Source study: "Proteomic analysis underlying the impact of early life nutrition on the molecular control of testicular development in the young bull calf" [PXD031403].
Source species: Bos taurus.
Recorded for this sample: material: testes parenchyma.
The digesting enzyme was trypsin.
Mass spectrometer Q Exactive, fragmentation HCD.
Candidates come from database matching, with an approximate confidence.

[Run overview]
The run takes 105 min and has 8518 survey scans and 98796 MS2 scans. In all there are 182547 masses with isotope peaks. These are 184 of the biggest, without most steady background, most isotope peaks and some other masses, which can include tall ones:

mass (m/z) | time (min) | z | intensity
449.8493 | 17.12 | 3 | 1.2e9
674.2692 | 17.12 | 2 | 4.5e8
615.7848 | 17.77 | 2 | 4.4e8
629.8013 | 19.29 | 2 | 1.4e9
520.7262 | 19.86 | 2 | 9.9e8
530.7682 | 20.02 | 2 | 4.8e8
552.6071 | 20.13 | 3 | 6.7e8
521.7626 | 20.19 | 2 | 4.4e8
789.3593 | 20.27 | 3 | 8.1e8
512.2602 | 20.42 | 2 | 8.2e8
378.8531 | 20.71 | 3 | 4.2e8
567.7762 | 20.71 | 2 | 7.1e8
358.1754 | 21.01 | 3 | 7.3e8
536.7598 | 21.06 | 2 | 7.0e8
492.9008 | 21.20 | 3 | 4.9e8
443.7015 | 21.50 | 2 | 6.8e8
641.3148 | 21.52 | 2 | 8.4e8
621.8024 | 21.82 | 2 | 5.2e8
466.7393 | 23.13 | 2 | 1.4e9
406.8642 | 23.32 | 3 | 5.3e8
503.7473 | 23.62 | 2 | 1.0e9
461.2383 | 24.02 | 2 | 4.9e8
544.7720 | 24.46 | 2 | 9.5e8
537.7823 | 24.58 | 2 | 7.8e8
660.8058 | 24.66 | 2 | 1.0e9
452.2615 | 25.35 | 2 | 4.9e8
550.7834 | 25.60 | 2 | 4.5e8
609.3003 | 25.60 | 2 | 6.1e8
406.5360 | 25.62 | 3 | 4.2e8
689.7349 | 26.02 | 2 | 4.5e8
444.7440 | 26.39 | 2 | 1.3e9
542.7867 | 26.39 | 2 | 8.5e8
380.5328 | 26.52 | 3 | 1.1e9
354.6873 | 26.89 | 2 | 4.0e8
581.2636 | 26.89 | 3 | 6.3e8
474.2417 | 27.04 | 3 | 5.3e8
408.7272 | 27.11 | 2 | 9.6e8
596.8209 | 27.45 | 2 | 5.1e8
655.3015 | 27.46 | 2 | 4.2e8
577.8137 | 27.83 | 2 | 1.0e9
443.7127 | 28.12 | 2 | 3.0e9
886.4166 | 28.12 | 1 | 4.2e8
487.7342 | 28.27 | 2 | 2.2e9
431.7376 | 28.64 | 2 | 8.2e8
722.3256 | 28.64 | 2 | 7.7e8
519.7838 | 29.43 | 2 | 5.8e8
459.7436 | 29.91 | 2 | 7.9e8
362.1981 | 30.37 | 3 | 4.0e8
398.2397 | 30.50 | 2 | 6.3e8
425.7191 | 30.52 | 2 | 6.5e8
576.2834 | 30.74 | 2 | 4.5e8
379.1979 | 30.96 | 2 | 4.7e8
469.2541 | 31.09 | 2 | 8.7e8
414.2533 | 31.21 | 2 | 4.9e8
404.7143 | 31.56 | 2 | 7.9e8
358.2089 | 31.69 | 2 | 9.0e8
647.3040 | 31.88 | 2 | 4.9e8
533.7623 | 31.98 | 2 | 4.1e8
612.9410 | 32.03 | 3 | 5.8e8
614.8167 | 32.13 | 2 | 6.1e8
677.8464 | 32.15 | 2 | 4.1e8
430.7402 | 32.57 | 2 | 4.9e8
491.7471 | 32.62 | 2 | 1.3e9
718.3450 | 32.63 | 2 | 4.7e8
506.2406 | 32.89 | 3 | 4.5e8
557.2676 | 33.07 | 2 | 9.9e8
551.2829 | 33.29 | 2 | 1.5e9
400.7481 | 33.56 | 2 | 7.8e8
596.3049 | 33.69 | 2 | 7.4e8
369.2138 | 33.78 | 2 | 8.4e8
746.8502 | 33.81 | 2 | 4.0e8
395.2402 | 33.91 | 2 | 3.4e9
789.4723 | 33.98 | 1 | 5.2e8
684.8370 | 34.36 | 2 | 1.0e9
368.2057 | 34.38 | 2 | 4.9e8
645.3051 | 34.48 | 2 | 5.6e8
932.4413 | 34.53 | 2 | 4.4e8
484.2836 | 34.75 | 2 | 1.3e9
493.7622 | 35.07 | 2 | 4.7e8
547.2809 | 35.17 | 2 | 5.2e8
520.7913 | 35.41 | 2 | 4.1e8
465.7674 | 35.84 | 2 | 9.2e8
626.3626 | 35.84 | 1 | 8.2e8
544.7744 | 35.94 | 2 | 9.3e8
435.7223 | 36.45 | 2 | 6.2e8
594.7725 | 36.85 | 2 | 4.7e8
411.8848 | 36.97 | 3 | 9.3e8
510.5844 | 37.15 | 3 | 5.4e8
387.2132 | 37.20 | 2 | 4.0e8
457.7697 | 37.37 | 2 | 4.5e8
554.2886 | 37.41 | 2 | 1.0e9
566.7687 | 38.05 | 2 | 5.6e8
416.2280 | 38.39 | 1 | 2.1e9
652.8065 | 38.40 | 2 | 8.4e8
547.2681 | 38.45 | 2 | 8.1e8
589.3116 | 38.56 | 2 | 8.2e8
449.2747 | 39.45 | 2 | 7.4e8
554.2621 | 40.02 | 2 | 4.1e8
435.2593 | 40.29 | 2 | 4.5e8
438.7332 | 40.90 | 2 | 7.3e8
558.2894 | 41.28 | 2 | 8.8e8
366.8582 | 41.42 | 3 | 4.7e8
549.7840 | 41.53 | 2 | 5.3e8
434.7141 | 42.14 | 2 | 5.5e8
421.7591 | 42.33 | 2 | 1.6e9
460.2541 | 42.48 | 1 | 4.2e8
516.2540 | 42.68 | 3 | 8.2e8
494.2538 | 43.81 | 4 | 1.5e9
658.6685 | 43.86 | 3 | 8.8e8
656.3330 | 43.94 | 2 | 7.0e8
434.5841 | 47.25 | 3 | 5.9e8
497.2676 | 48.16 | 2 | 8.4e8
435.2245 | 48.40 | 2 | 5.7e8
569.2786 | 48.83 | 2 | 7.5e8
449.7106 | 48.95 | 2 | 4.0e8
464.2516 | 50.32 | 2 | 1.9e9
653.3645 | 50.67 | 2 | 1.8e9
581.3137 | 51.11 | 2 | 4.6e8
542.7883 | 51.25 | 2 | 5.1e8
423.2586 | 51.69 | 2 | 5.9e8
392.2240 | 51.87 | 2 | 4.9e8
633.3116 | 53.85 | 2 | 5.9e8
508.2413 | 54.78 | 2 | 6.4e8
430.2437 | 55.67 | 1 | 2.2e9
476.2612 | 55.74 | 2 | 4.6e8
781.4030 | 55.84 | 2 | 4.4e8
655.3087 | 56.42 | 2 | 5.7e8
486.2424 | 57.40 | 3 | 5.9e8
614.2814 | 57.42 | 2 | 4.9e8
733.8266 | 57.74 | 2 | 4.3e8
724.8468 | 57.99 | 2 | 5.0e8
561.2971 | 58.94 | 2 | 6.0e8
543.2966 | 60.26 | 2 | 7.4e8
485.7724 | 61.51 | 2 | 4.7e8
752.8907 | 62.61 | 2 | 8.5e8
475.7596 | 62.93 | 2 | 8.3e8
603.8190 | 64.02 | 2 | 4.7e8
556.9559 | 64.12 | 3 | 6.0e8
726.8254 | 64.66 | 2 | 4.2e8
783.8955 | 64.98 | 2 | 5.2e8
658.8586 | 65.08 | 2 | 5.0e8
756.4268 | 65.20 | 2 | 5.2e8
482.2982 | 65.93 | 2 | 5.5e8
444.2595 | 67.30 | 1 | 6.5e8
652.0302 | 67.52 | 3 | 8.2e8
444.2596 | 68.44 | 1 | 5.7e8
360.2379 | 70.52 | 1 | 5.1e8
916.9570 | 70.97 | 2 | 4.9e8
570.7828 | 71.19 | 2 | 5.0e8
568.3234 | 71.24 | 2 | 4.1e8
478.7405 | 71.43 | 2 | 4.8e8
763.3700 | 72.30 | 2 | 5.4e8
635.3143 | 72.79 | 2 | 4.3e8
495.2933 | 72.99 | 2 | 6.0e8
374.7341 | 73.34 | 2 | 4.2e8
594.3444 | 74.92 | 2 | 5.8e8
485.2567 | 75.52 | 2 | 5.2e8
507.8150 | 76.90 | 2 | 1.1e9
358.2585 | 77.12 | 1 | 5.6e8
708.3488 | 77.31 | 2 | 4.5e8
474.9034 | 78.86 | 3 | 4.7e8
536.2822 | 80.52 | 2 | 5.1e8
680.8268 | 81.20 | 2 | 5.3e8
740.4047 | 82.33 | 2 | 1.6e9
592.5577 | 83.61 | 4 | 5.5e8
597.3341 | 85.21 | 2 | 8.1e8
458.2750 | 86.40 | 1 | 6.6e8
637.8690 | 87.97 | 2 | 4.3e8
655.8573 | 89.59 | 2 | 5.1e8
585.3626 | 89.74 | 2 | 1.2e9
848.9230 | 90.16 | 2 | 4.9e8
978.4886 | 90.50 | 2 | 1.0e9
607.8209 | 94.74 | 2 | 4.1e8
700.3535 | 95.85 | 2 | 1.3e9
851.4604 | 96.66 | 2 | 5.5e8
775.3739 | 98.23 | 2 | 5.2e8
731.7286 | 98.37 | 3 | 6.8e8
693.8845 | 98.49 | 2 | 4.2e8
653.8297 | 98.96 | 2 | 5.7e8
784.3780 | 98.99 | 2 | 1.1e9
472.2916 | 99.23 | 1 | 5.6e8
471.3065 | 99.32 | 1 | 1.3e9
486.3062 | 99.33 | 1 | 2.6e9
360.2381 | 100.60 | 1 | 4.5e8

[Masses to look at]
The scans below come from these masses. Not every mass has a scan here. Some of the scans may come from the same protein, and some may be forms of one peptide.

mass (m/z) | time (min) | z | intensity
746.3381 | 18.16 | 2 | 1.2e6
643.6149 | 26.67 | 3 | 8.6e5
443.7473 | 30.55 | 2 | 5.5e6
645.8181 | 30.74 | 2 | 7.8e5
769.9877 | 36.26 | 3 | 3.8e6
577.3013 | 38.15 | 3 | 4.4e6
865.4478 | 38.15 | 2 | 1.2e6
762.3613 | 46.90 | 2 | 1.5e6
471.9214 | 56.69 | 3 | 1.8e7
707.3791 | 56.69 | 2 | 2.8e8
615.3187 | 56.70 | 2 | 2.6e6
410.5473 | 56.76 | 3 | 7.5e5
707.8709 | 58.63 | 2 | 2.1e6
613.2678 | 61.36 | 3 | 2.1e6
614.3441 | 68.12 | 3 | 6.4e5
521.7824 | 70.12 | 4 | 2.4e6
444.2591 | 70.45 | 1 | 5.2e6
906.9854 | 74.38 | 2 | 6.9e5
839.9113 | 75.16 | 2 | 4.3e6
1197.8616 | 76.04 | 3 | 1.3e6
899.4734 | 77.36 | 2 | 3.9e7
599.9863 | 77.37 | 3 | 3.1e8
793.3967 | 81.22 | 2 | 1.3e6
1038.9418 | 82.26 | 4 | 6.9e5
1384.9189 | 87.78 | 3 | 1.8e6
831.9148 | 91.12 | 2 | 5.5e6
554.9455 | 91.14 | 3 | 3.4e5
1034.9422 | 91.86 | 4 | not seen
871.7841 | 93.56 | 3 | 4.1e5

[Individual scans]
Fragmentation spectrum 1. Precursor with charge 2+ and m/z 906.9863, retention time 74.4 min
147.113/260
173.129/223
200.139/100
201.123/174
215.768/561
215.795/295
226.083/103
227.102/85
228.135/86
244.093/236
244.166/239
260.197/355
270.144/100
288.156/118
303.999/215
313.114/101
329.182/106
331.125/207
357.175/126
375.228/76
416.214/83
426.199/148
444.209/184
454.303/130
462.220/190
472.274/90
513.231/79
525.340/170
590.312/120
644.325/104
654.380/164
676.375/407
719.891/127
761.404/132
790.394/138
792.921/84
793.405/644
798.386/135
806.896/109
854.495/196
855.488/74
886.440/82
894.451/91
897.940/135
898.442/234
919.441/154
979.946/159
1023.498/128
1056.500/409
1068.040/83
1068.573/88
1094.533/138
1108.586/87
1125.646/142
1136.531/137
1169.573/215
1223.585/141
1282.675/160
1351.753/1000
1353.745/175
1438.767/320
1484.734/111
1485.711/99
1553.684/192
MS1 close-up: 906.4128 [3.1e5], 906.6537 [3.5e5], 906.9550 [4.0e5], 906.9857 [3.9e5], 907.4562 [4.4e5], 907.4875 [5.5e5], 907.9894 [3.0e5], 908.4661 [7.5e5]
Fragment assignments:
147.113  y1 +K
244.166  y2 +P
454.303  y4 +PL
525.340  y5 +A
654.380  y6 +E
854.495  y8 +TV
1125.646  y11 +GTL
1351.753  y13 +PE
676.375  y13++
1438.767  y14 +S
719.891  y14++
462.220  b5
244.093  b3-H2O
357.175  b4-H2O
444.209  b5-H2O
270.144  SSL-H2O internal
288.156  SSL internal
Assignment: SSSLSPEGTLTVEAPLPK - almost certain

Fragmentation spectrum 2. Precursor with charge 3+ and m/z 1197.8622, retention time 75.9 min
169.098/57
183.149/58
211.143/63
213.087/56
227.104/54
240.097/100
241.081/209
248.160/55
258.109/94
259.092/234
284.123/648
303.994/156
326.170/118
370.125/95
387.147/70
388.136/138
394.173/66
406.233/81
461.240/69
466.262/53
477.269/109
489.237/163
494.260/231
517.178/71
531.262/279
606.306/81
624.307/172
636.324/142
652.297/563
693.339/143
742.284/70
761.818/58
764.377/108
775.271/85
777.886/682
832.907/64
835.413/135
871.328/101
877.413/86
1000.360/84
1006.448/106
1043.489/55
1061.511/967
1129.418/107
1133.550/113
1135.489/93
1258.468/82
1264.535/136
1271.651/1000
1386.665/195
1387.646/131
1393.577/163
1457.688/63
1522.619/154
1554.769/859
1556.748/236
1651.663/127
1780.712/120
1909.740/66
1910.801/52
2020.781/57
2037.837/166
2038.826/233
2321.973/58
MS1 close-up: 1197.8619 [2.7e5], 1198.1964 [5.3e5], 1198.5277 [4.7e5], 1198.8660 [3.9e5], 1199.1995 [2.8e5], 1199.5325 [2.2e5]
Fragment assignments:
606.306  y6
1061.511  y11
531.262  y11++
489.237  b4
652.297  b5 +Y
877.413  b7 +PQ
1006.448  b8 +E
1135.489  b9 +E
1264.535  b10 +E
1393.577  b11 +E
1522.619  b12 +E
1651.663  b13 +E
1780.712  b14 +E
1043.489  y11-H2O
461.240  a4
284.123  PAD internal
326.170  PDL internal
370.125  EEE-H2O internal
388.136  EEE internal
494.260  PADPL internal
517.178  EEEE internal
742.284  PQEEEE internal
Assignment: YPDLYPQEEEEEEEQPADPLEPAASEASATKE - about even; YPDLYPQEEEEEEEQPADPLPEAASEASATKE - less likely

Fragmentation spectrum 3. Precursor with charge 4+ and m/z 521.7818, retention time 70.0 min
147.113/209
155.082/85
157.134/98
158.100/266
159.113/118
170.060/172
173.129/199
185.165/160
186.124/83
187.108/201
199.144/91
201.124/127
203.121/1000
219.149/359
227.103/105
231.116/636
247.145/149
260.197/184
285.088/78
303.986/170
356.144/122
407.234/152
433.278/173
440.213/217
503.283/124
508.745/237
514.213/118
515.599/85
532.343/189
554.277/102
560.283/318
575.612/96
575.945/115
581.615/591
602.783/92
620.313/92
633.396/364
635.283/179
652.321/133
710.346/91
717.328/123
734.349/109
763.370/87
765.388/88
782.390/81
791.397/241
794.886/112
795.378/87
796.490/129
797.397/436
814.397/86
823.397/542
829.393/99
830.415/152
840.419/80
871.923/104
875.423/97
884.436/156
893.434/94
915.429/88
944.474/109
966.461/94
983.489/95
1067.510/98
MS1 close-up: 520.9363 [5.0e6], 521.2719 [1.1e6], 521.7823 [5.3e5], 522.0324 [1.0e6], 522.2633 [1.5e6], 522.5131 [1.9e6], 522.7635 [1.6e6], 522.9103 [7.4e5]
Fragment assignments:
147.113  y1 +K
433.278  y3 +K[Carbamidomethyl]T
532.343  y4 +V
633.396  y5 +T
187.108  b2 +VS
765.388  b7
983.489  b9 +FA
966.461  b9-NH3
159.113  a2
Assignment: VSLDVNHFAPEELTVK[Carbamidomethyl]TK - less likely

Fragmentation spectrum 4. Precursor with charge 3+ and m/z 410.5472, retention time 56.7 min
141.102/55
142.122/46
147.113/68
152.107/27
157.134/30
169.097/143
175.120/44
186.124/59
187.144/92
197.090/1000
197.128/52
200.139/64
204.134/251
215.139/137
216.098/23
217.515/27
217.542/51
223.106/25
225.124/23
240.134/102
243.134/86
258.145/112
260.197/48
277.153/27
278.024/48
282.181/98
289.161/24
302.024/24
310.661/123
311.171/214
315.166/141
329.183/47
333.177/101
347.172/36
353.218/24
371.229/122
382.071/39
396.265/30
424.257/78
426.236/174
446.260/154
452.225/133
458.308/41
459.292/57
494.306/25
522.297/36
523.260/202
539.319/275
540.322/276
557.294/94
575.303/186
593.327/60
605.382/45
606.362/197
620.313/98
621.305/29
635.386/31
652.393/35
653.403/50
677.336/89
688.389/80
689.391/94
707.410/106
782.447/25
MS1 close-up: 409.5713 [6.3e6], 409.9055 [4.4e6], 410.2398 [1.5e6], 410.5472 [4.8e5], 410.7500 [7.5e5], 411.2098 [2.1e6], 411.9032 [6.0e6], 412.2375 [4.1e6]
Fragment assignments:
175.120  y1 +R
289.161  y2 +N
452.225  y3 +Y
523.260  y4 +A
620.313  y5 +P
310.661  y5++
677.336  y6 +G
169.097  b2 +PA
240.134  b3 +A
311.171  b4 +A
424.257  b5 +I
141.102  a2
Assignment: PAAAIEGPAYNR - almost certain

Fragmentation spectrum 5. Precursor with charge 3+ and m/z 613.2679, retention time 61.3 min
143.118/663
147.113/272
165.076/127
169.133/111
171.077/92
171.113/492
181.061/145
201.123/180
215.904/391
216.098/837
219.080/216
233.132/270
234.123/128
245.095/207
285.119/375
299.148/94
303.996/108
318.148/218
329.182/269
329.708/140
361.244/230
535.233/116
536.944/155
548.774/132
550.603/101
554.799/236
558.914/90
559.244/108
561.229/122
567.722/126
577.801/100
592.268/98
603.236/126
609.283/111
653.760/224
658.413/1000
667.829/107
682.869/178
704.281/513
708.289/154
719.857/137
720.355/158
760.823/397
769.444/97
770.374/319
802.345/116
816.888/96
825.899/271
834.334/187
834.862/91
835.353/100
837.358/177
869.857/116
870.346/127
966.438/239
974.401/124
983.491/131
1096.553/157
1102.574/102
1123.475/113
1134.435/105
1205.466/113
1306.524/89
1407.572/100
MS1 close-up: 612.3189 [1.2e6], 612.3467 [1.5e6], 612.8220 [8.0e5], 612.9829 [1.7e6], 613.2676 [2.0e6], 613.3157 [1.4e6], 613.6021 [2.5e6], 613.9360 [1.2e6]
Fragment assignments:
285.119  y2 +HE
561.229  y4 +FE
708.289  y5 +F
837.358  y6 +E
974.401  y7 +H
1134.435  y8 +C[Carbamidomethyl]
567.722  y8++
1205.466  y9 +A
603.236  y9++
1306.524  y10 +T
653.760  y10++
1407.572  y11 +T
704.281  y11++
760.823  y12++ +I
834.334  y13++ +M[Oxidation]
869.857  y14++ +A
171.113  b2 +VA
318.148  b3 +M[Oxidation]
802.345  y13-CH4SO++
143.118  a2
Assignment: VAM[Oxidation]ITTAC[Carbamidomethyl]HEFFEHE - almost certain

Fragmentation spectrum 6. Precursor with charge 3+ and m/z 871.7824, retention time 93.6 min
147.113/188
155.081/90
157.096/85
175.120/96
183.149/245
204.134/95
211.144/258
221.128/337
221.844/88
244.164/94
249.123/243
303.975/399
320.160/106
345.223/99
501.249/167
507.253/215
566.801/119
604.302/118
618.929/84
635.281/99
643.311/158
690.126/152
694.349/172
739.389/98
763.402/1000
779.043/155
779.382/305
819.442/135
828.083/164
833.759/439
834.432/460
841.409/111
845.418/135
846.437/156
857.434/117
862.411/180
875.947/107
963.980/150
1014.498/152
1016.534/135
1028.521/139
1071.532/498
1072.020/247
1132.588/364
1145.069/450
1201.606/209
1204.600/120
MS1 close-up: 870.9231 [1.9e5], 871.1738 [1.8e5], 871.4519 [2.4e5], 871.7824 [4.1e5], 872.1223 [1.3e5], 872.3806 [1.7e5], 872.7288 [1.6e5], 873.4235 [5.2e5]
Fragment assignments:
147.113  y1 +K
204.134  y2 +G
834.432  y8
1028.521  y10 +PP
963.980  y18++
1014.498  y19++ +T
1071.532  y20++ +N
1145.069  y21++ +F
1201.606  y22++ +L
833.759  y23+++ +P
211.144  b2 +IP
183.149  a2
Assignment: IPLFNTDVDNLEGRPPPVFASEGK selected as M+1 - highly likely

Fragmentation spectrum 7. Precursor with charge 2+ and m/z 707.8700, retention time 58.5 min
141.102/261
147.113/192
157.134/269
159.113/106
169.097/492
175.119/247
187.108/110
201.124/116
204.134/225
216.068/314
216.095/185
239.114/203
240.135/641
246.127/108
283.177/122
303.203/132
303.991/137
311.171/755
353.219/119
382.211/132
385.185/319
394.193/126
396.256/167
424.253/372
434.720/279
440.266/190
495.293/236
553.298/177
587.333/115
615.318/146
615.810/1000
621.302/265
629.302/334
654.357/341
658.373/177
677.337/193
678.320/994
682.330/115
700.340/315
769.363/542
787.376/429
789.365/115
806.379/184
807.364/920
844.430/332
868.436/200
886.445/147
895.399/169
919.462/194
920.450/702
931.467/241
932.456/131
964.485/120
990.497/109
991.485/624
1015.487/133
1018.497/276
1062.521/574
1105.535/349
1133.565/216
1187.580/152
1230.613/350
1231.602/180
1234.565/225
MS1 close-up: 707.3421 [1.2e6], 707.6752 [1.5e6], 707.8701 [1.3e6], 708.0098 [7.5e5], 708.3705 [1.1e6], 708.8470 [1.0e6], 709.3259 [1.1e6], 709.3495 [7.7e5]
Fragment assignments:
175.119  y1 +R
621.302  y5
678.320  y6 +G
807.364  y7 +E
920.450  y8 +I
991.485  y9 +A
1062.521  y10 +A
1133.565  y11 +A
1230.613  y12 +P
615.810  y12++
353.219  b4
424.253  b5 +A
495.293  b6 +A
157.134  a2
240.135  PAA internal
311.171  PAAA internal
553.298  PAAAIE internal
Assignment: ALPAAAIEGPAYN[Deamidated]R - highly likely

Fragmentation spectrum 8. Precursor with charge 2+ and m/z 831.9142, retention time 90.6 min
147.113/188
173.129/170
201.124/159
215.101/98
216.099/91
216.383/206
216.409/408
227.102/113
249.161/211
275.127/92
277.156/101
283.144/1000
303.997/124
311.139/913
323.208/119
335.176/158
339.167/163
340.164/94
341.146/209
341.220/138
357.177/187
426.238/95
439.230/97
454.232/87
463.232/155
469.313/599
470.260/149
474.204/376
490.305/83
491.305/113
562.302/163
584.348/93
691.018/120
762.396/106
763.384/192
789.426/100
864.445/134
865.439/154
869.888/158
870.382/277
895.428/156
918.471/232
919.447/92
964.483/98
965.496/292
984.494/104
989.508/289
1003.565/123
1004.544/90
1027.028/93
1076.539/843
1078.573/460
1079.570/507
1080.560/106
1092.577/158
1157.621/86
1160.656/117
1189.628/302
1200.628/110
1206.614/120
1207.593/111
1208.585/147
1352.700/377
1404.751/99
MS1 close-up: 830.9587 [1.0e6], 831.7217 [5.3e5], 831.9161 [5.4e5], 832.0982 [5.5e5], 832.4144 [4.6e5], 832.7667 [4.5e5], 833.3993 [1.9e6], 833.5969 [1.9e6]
Fragment assignments:
147.113  y1 +K
335.176  y3 +GM
463.232  y4 +Q
562.302  y5 +V
789.426  y7 +QV
918.471  y8 +E
989.508  y9 +A
1076.539  y10 +S
1189.628  y11 +I
1352.700  y12 +Y
311.139  b2 +YF
474.204  b3 +Y
283.144  a2
339.167  EQV-H2O internal
357.177  EQV internal
Assignment: YFYISAEQVVQGMK - almost certain

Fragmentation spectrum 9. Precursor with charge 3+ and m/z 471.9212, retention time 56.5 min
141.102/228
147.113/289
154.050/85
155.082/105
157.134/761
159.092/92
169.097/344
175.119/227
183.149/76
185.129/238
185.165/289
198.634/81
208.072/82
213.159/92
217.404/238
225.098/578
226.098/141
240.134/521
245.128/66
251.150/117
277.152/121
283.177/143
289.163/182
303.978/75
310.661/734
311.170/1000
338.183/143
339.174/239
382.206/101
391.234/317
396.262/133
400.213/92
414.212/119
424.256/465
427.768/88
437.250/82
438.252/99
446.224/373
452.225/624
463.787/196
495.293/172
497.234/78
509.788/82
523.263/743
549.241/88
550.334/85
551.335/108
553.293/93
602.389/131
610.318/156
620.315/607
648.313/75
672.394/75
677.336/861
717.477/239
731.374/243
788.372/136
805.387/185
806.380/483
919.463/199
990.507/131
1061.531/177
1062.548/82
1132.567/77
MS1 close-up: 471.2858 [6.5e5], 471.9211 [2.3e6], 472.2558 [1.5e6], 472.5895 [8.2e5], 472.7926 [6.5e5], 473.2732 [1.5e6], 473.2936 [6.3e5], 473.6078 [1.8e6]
Against scan 7, the neutral mass is about 0.98 Da lighter. Shared peaks include scan 7's b5, b6 and y1. Shifted by that mass: scan 7's y5 to 620.315, y6 to 677.336, y7 to 806.380, y8 to 919.463, y9 to 990.507.
Fragment assignments:
175.119  y1 +R
289.163  y2 +N
452.225  y3 +Y
523.263  y4 +A
620.315  y5 +P
310.661  y5++
677.336  y6 +G
339.174  y6++
806.380  y7 +E
919.463  y8 +I
990.507  y9 +A
1061.531  y10 +A
1132.567  y11 +A
185.129  b2 +AL
424.256  b5 +PAA
495.293  b6 +A
788.372  y7-H2O
157.134  a2
396.262  a5
141.102  PA-CO internal
155.082  GP internal
169.097  PA internal
240.134  PAA internal
311.170  PAAA internal
Assignment: ALPAAAIEGPAYNR - almost certain
Looks chimeric with: SHIVIPFK/2 at m/z 470.78, with y1 147.113, b2 225.098, b3 338.183, y3 391.234, b4 437.250, b5 550.334

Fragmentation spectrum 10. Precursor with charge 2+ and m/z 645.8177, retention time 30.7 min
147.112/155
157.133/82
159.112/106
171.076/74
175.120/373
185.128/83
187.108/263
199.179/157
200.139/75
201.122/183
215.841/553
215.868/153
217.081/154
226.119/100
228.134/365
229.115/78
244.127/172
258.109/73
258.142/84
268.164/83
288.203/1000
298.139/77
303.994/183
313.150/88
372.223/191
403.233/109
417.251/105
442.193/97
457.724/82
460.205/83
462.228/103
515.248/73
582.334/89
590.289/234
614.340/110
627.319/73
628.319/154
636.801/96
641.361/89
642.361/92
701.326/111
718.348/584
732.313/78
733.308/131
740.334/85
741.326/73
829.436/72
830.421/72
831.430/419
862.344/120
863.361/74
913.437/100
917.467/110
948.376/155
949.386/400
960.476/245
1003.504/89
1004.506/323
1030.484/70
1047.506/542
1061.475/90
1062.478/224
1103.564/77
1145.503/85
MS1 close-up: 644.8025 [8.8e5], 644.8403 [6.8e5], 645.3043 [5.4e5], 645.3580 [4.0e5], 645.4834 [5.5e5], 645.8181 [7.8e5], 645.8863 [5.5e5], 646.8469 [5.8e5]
Fragment assignments:
175.120  y1 +R
462.228  y4 +TAD
590.289  y5 +Q
718.348  y6 +Q
831.430  y7 +I
960.476  y8 +E
1047.506  y9 +S
244.127  b3 +SGV
460.205  b5 +SE
701.326  y6-NH3
1030.484  y9-NH3
515.248  y9-H2O++
226.119  b3-H2O
313.150  b4-H2O
442.193  b5-H2O
913.437  b9-NH3
636.801  precursor-H2O++
Assignment: SGVSEIQQTADR - almost certain

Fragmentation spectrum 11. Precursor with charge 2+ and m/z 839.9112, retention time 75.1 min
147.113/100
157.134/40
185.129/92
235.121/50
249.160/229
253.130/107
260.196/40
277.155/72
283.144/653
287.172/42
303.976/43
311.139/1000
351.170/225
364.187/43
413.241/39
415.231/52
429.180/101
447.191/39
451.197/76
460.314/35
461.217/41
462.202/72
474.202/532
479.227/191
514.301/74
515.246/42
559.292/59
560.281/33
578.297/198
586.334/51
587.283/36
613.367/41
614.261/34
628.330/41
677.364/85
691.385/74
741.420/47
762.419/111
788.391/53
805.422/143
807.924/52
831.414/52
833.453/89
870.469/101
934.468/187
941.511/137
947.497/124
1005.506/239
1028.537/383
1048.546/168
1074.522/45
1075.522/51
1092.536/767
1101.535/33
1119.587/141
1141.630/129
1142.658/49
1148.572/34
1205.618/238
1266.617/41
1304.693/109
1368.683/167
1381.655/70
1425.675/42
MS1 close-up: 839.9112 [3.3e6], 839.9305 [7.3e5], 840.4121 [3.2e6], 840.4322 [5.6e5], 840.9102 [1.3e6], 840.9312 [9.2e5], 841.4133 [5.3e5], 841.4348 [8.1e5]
Compared with scan 8, the neutral mass is about 15.99 Da heavier. The peaks in common include that scan's b2, b3 and y1. Moved by the same mass: scan 8's y3 to 351.170, y4 to 479.227, y5 to 578.297, y7 to 805.422, y8 to 934.468.
Fragment assignments:
147.113  y1 +K
351.170  y3 +GM[Oxidation]
479.227  y4 +Q
578.297  y5 +V
677.364  y6 +V
805.422  y7 +Q
934.468  y8 +E
1005.506  y9 +A
1092.536  y10 +S
1205.618  y11 +I
1368.683  y12 +Y
311.139  b2 +YF
474.202  b3 +Y
587.283  b4 +I
1101.535  b9
287.172  y3-CH4SO
415.231  y4-CH4SO
461.217  y4-H2O
462.202  y4-NH3
514.301  y5-CH4SO
613.367  y6-CH4SO
741.420  y7-CH4SO
788.391  y7-NH3
870.469  y8-CH4SO
941.511  y9-CH4SO
1028.537  y10-CH4SO
1074.522  y10-H2O
1304.693  y12-CH4SO
283.144  a2
559.292  a4
249.160  YI-CO internal
277.155  YI internal
364.187  YIS internal
1075.522  y10-H2O iso1
Assignment: YFYISAEQVVQGM[Oxidation]K - almost certain

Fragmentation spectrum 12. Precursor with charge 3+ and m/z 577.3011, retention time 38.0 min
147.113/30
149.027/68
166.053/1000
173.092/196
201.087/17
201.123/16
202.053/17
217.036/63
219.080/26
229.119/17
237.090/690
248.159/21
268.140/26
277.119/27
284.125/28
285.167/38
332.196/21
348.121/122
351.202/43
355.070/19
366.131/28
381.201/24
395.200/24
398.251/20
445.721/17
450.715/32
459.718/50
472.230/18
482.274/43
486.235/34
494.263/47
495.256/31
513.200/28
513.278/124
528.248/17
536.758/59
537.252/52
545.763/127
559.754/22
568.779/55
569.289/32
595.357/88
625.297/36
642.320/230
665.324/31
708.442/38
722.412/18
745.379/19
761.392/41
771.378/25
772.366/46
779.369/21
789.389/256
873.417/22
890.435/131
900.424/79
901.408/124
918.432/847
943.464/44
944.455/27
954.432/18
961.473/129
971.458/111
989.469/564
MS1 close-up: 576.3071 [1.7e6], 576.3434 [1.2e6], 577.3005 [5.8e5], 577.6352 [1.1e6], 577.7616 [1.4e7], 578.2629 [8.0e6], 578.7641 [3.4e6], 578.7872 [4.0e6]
Fragment assignments:
147.113  y1 +K
494.263  y4 +PSY
665.324  y6 +GN
779.369  y7 +N
482.274  b4
595.357  b5 +I
708.442  b6 +I
559.754  y10-NH3++
Assignment: VRPEIINENGNPSYK - highly likely

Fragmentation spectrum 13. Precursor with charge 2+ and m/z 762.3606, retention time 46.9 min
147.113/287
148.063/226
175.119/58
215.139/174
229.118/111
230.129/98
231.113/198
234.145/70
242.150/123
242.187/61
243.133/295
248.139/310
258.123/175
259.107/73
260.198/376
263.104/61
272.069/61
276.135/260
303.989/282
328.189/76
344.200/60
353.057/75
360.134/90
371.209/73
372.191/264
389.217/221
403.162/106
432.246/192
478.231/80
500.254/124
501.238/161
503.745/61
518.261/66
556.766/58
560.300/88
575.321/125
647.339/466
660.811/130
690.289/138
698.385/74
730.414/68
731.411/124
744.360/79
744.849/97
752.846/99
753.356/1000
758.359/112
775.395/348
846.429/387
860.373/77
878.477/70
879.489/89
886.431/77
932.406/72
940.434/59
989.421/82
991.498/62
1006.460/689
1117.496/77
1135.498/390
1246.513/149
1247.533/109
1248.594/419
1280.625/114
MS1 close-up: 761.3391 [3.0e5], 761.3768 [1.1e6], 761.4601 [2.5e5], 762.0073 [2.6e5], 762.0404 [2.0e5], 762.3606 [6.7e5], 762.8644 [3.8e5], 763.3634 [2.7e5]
Fragment assignments:
147.113  y1 +K
260.198  y2 +L
432.246  y4 +GD
560.300  y5 +Q
647.339  y6 +S
775.395  y7 +Q
846.429  y8 +A
1006.460  y9 +C[Carbamidomethyl]
1135.498  y10 +E
1248.594  y11 +L
276.135  b2 +QF
389.217  b3 +L
518.261  b4 +E
242.187  y2-H2O
758.359  y7-NH3
989.421  y9-NH3
1117.496  y10-H2O
258.123  b2-H2O
259.107  b2-NH3
371.209  b3-H2O
372.191  b3-NH3
500.254  b4-H2O
501.238  b4-NH3
860.373  b7-NH3
1246.513  b11-H2O
248.139  a2
753.356  precursor-H2O++
215.139  LE-CO internal
229.118  DL internal
243.133  LE internal
360.134  C[Carbamidomethyl]AQ internal
403.162  LEC[Carbamidomethyl] internal
Assignment: QFLEC[Carbamidomethyl]AQSQGDLK - almost certain

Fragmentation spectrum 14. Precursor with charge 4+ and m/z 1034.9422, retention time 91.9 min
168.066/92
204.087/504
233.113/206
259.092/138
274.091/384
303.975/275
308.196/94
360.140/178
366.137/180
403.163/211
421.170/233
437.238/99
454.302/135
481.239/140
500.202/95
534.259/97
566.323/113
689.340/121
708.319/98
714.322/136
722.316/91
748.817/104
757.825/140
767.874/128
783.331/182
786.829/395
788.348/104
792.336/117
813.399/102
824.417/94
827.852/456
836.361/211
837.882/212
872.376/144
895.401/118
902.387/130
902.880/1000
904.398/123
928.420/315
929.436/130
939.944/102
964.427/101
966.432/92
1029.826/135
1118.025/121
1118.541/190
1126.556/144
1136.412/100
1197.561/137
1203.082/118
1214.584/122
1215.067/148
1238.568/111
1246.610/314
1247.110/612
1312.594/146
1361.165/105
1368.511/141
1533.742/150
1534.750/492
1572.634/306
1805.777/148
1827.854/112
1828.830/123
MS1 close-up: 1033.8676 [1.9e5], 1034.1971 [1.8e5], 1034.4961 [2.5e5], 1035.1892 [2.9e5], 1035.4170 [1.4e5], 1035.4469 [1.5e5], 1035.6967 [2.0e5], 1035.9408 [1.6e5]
Fragment assignments:
233.113  y2 +VD
1368.511  y12
902.880  y16++
454.302  b5
813.399  b8 +DED
928.420  b9 +D
1197.561  b12 +PTA
1312.594  b13 +D
Assignment: LGLGIDEDDPTADDSSAAVTEEMPPLEGDDDTSRMEEVD - about even

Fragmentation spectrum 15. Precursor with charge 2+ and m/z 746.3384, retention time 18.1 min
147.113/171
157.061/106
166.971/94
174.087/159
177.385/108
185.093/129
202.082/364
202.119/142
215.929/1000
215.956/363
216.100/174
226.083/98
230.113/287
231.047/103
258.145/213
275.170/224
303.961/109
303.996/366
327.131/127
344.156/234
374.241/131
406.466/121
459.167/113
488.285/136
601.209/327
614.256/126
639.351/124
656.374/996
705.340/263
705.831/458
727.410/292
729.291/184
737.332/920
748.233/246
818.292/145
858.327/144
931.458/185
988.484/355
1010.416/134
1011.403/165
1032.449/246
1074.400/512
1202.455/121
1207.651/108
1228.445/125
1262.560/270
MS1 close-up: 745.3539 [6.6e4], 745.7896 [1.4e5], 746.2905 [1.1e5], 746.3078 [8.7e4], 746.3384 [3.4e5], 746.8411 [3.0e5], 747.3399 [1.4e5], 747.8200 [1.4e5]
Fragment assignments:
147.113  y1 +K
275.170  y2 +Q
374.241  y3 +V
488.285  y4 +N
656.374  y6 +PA
727.410  y7 +A
931.458  y9 +GM[Oxidation]
988.484  y10 +G
1262.560  y13 +GGC[Carbamidomethyl]
230.113  b2 +QT
344.156  b4 +GG
258.145  y2-NH3
639.351  y6-NH3
327.131  b4-NH3
601.209  b7-NH3
748.233  b8-NH3
818.292  b9-H2O
202.119  a2
737.332  precursor-H2O++
216.100  TGG internal
Assignment: QTGGC[Carbamidomethyl]GGM[Oxidation]APANVQK - almost certain

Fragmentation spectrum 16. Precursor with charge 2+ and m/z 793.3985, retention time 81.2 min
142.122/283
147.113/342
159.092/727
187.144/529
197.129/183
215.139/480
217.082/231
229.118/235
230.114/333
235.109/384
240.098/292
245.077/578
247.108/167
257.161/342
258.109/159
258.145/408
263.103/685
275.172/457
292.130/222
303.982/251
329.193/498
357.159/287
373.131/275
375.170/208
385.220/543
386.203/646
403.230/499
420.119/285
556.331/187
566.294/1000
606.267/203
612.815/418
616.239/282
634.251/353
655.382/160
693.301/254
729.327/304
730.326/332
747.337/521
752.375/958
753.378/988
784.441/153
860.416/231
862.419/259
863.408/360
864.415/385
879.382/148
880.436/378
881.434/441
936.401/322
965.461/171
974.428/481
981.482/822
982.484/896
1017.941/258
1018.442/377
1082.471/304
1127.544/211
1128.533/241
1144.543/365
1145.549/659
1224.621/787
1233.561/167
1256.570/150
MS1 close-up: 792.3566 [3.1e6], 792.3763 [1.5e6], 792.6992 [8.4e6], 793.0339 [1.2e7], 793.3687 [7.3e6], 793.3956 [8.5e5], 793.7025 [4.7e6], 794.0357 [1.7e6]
Fragment assignments:
329.193  y3 +PGR
655.382  y6 +VQV
784.441  y7 +E
1224.621  y11
612.815  y11++
263.103  b2 +DF
235.109  a2
Assignment: DFVPDDLEVQVPGR - highly likely

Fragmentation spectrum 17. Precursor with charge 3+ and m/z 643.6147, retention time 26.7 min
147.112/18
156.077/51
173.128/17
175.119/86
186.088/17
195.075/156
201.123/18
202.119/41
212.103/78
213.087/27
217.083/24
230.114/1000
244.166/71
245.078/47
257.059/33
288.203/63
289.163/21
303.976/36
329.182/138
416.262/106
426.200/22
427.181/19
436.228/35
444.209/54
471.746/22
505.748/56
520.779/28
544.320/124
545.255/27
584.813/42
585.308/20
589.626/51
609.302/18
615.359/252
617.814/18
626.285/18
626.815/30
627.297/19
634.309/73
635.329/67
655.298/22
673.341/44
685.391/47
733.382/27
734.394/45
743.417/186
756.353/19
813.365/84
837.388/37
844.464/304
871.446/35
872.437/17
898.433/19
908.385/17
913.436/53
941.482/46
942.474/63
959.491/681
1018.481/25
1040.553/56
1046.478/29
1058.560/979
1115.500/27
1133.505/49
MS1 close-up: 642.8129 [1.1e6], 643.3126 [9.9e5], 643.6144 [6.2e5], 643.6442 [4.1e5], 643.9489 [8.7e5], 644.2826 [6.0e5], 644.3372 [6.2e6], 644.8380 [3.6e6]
Fragment assignments:
147.112  y1 +K
244.166  y2 +P
756.353  y7
813.365  y8 +G
908.385  y17++
201.123  b2 +LS
427.181  b4-H2O
173.128  a2
Assignment: LSEDEEAENVGGASC[Carbamidomethyl]HPK - highly likely
Looks chimeric with: TQVDTQAQQLR/2 at m/z 644.34, with y1 175.119, b2 230.114, y2 288.203, b3 329.182, y3 416.262, b4 444.209, y4 544.320, b5 545.255, y5 615.359, y6 743.417, y7 844.464, y8 959.491, y9 1058.560

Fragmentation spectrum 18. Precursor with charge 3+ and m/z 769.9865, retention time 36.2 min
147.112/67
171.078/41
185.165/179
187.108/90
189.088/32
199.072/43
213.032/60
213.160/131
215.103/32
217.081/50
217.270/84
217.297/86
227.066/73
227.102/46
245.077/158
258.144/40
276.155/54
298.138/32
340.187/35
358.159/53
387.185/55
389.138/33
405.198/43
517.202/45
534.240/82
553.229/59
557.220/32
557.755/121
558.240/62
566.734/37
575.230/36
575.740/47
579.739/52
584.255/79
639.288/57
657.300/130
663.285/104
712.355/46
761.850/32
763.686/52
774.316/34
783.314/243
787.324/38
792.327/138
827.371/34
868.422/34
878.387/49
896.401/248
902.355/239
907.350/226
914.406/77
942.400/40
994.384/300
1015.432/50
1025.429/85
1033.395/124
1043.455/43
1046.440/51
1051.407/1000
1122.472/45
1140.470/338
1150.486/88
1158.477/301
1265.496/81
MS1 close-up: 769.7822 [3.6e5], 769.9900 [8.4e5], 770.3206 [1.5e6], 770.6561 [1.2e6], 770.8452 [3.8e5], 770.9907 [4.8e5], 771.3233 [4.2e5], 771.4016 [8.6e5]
Fragment assignments:
147.112  y1 +K
276.155  y2 +E
405.198  y3 +E
534.240  y4 +E
663.285  y5 +E
792.327  y6 +E
907.350  y7 +D
994.384  y8 +S
1051.407  y9 +G
1150.486  y10 +V
575.740  y10++
1265.496  y11 +D
1046.440  y18++
217.081  b2 +ES
575.230  b5 +DDK
914.406  b8 +PEI
1043.455  b9 +E
1158.477  b10 +D
579.739  b10++
258.144  y2-H2O
387.185  y3-H2O
774.316  y6-H2O
1033.395  y9-H2O
517.202  y9-H2O++
566.734  y10-H2O++
199.072  b2-H2O
557.220  b5-H2O
783.314  b7-H2O
896.401  b8-H2O
1025.429  b9-H2O
1140.470  b10-H2O
189.088  a2
187.108  DV-CO internal
215.103  DV internal
227.066  ED-H2O internal
227.102  PE internal
245.077  ED internal
340.187  PEI internal
358.159  IED internal
584.255  PEIED internal
Assignment: ESDDKPEIEDVGSDEEEEEK - almost certain

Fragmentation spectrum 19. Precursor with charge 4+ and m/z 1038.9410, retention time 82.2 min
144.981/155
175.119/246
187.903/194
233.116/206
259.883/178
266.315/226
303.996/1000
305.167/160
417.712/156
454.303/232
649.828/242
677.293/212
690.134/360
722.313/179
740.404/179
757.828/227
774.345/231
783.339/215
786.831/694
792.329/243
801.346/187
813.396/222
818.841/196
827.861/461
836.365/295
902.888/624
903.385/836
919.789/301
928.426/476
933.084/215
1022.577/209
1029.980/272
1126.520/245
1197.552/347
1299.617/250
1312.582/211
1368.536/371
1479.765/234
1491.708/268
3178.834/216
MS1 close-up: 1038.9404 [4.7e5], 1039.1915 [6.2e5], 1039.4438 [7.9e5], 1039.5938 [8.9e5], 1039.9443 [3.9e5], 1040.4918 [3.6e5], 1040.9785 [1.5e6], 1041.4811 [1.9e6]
Fragment assignments:
233.116  y2 +VD
1368.536  y12
902.888  y16++
454.303  b5
813.396  b8 +DED
928.426  b9 +D
1126.520  b11 +PT
1197.552  b12 +A
1312.582  b13 +D
903.385  y16++ iso1
Assignment: LGLGIDEDDPTADDSSAAVTEEM[Oxidation]PPLEGDDDTSRMEEVD - about even

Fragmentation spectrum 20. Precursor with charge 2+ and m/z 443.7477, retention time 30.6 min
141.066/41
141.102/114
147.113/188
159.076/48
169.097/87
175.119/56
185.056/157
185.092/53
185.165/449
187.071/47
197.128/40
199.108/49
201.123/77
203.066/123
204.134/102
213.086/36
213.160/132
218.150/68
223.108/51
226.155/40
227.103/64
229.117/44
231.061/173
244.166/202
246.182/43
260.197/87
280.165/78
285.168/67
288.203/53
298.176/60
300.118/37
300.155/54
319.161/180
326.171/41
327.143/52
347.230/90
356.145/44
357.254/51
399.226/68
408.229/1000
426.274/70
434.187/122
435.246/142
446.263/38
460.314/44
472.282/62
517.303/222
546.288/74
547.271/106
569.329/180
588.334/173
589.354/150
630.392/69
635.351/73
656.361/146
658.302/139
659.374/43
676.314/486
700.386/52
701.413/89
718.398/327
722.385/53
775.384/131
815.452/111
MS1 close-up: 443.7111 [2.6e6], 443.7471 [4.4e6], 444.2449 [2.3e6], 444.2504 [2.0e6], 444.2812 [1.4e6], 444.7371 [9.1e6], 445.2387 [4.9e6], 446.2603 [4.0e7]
Fragment assignments:
147.113  y1 +K
246.182  y2 +V
347.230  y3 +T
460.314  y4 +L
589.354  y5 +E
718.398  y6 +E
815.452  y7 +P
408.229  y7++
169.097  b2 +AP
700.386  y6-H2O
399.226  y7-H2O++
141.102  a2
356.145  PEE internal
Assignment: APEELTVK - almost certain

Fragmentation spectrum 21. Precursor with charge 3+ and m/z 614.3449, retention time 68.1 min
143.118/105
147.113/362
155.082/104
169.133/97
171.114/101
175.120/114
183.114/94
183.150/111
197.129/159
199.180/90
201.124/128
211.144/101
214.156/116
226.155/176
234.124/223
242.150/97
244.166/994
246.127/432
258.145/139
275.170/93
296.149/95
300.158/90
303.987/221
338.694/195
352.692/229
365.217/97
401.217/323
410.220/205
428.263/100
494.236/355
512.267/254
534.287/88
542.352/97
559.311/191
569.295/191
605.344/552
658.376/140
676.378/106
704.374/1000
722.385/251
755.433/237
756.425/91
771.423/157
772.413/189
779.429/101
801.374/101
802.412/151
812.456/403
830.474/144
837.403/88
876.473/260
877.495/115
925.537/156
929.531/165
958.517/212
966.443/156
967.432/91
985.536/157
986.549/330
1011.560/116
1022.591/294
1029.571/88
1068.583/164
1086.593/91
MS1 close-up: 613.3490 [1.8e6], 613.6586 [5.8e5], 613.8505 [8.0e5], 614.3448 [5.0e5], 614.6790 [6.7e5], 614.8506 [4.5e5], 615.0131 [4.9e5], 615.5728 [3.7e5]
Fragment assignments:
147.113  y1 +K
244.166  y2 +P
559.311  y5 +TVD
658.376  y6 +V
755.433  y7 +P
812.456  y8 +G
925.537  y9 +L
1022.591  y10 +P
722.385  b6
410.220  b7++ +P
1029.571  b9 +PL
1086.593  b10 +G
226.155  y2-H2O
494.236  b4-H2O
296.149  b5-H2O++
704.374  b6-H2O
352.692  b6-H2O++
802.412  b7-NH3
401.217  b7-H2O++
1011.560  b9-H2O
1068.583  b10-H2O
143.118  LG-CO internal
155.082  GP internal
169.133  PV-CO internal
171.114  LG internal
183.114  VT-H2O internal
183.150  PL-CO internal
197.129  PV internal
201.124  VT internal
211.144  PL internal
365.217  PPLG internal
Assignment: EPERPLPPLGPVTVDPK - almost certain

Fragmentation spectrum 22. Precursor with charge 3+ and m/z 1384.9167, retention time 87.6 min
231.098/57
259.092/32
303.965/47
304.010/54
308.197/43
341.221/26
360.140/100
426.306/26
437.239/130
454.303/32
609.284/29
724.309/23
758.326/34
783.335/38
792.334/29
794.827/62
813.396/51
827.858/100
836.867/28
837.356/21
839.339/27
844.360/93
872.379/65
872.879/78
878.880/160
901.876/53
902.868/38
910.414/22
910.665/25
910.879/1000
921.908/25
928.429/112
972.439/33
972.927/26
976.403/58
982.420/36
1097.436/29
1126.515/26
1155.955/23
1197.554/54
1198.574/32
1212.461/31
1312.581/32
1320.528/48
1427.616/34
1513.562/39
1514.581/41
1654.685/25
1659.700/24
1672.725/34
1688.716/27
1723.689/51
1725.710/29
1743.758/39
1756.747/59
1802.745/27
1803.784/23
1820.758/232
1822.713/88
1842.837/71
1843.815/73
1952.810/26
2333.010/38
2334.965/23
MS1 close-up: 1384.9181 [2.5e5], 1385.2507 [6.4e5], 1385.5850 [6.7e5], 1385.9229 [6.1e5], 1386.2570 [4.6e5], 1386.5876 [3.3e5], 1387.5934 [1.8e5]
Fragment assignments:
982.420  y8
1097.436  y9 +D
1212.461  y10 +D
1513.562  y13 +EGD
1723.689  y15 +PL
1820.758  y16 +P
910.879  y16++
976.403  y17++ +M
1155.955  y20++ +TEE
341.221  b4
454.303  b5 +I
813.396  b8 +DED
928.429  b9 +D
1126.515  b11 +PT
1197.554  b12 +A
1312.581  b13 +D
1427.616  b14 +D
1672.725  b17 +SSA
1743.758  b18 +A
1842.837  b19 +V
2333.010  b23
1320.528  y12-CH4SO
1659.700  y15-CH4SO
1756.747  y16-CH4SO
1802.745  y16-H2O
878.880  y16-CH4SO++
901.876  y16-H2O++
910.414  b9-H2O
1654.685  b17-H2O
426.306  a5
231.098  TE internal
259.092  EE internal
308.197  PPL internal
360.140  TEE internal
437.239  PPLE internal
Assignment: LGLGIDEDDPTADDSSAAVTEEMPPLEGDDDTSRM[Oxidation]EEVD - highly likely

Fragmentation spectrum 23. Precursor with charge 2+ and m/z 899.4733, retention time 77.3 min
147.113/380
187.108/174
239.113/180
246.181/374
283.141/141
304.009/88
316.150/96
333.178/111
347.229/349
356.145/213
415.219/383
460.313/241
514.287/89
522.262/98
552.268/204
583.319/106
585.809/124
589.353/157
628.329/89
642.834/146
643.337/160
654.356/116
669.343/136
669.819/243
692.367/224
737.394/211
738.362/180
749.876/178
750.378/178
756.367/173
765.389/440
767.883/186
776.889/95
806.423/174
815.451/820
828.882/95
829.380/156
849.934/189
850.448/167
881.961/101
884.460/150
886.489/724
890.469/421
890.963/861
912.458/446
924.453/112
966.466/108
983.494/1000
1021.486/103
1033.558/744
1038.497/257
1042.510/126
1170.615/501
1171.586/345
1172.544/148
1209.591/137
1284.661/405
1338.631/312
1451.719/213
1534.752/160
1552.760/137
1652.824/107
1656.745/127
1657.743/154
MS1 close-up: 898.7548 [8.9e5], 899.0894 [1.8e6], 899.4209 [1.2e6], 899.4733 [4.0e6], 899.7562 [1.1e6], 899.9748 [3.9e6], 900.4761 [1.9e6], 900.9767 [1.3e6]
Compared with scan 20, this peptide measures about 911.45 Da heavier. Shared peaks include that scan's y1, y2, y3, y4, y5 and y7.
Fragment assignments:
147.113  y1 +K
246.181  y2 +V
347.229  y3 +T
460.313  y4 +L
589.353  y5 +E
815.451  y7 +PE
886.489  y8 +A
1033.558  y9 +F
1170.615  y10 +H
585.809  y10++
1284.661  y11 +N
642.834  y11++
692.367  y12++ +V
749.876  y13++ +D
806.423  y14++ +L
849.934  y15++ +S
187.108  b2 +VS
415.219  b4 +LD
514.287  b5 +V
628.329  b6 +N
765.389  b7 +H
912.458  b8 +F
983.494  b9 +A
1209.591  b11 +PE
1338.631  b12 +E
669.819  b12++
1451.719  b13 +L
1552.760  b14 +T
776.889  b14++
966.466  b9-NH3
1534.752  b14-H2O
767.883  b14-H2O++
737.394  a7
884.460  a8
890.469  precursor-H2O++
890.963  precursor-NH3++
316.150  SLD internal
356.145  PEE internal
669.343  PEELTV internal
643.337  y11++ iso1
750.378  y13++ iso1
Assignment: VSLDVNHFAPEELTVK - almost certain

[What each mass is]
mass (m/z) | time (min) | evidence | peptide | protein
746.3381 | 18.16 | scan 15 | QTGGC[Carbamidomethyl]GGM[Oxidation]APANVQK | AIMP2
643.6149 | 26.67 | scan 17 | LSEDEEAENVGGASC[Carbamidomethyl]HPK | BORCS6
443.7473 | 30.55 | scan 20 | APEELTVK | HSPB1
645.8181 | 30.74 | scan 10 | SGVSEIQQTADR | HSPB1
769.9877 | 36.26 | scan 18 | ESDDKPEIEDVGSDEEEEEK | HSP90AA1
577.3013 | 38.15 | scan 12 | VRPEIINENGNPSYK | TXNDC12
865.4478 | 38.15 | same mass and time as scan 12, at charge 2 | VRPEIINENGNPSYK | TXNDC12
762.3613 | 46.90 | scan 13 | QFLEC[Carbamidomethyl]AQSQGDLK | CHCHD9
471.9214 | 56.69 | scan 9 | ALPAAAIEGPAYNR | HSPB1
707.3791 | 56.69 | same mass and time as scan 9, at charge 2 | ALPAAAIEGPAYNR | HSPB1
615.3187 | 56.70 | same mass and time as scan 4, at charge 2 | PAAAIEGPAYNR | HSPB1
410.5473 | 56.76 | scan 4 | PAAAIEGPAYNR | HSPB1
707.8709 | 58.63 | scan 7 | ALPAAAIEGPAYN[Deamidated]R | HSPB1
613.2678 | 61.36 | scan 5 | VAM[Oxidation]ITTAC[Carbamidomethyl]HEFFEHE | S100B
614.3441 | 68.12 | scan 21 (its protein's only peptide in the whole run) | EPERPLPPLGPVTVDPK | UPF0235 protein C15orf40 homolog (Q3ZBP8) (rests on one peptide)
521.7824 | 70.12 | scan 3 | VSLDVNHFAPEELTVK[Carbamidomethyl]TK (only a guess) | HSPB1, if the peptide is right
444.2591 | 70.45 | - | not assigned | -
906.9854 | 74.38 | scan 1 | SSSLSPEGTLTVEAPLPK | HSPB1
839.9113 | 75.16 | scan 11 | YFYISAEQVVQGM[Oxidation]K | TXNDC12
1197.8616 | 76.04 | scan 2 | YPDLYPQEEEEEEEQPADPLEPAASEASATKE (uncertain) | -
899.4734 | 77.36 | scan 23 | VSLDVNHFAPEELTVK | HSPB1
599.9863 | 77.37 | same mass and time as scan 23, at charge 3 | VSLDVNHFAPEELTVK | HSPB1
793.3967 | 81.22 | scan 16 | DFVPDDLEVQVPGR | DHRS12
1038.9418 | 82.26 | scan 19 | LGLGIDEDDPTADDSSAAVTEEM[Oxidation]PPLEGDDDTSRMEEVD (uncertain) | HSP90AA1, if the peptide is right
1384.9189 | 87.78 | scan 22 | LGLGIDEDDPTADDSSAAVTEEMPPLEGDDDTSRM[Oxidation]EEVD | HSP90AA1
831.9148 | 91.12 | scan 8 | YFYISAEQVVQGMK | TXNDC12
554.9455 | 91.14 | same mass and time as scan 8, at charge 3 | YFYISAEQVVQGMK | TXNDC12
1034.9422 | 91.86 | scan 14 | LGLGIDEDDPTADDSSAAVTEEMPPLEGDDDTSRMEEVD (uncertain) | HSP90AA1, if the peptide is right
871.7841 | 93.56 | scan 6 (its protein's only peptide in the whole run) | IPLFNTDVDNLEGRPPPVFASEGK selected as M+1 | PUS7 (rests on one peptide)

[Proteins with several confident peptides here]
- Scans 1, 4, 7, 9, 10, 20 and 23: 6 peptides of Heat shock protein beta-1 (HSPB1, Q3T149). These scans cover residues 58-71, 79-90, 93-108 and 150-167 of its 201 residues. Scan 3 may belong here too.
- Scans 8, 11 and 12: 2 peptides of Thioredoxin domain-containing protein 12 (TXNDC12, Q5E936). These scans cover residues 124-152 of its 172 residues.
- Scans 18 and 22: 2 peptides of Heat shock protein HSP 90-alpha (HSP90AA1, Q76LV2). These scans cover residues 251-270 and 695-733 of its 733 residues. Scans 14 and 19 may belong here too.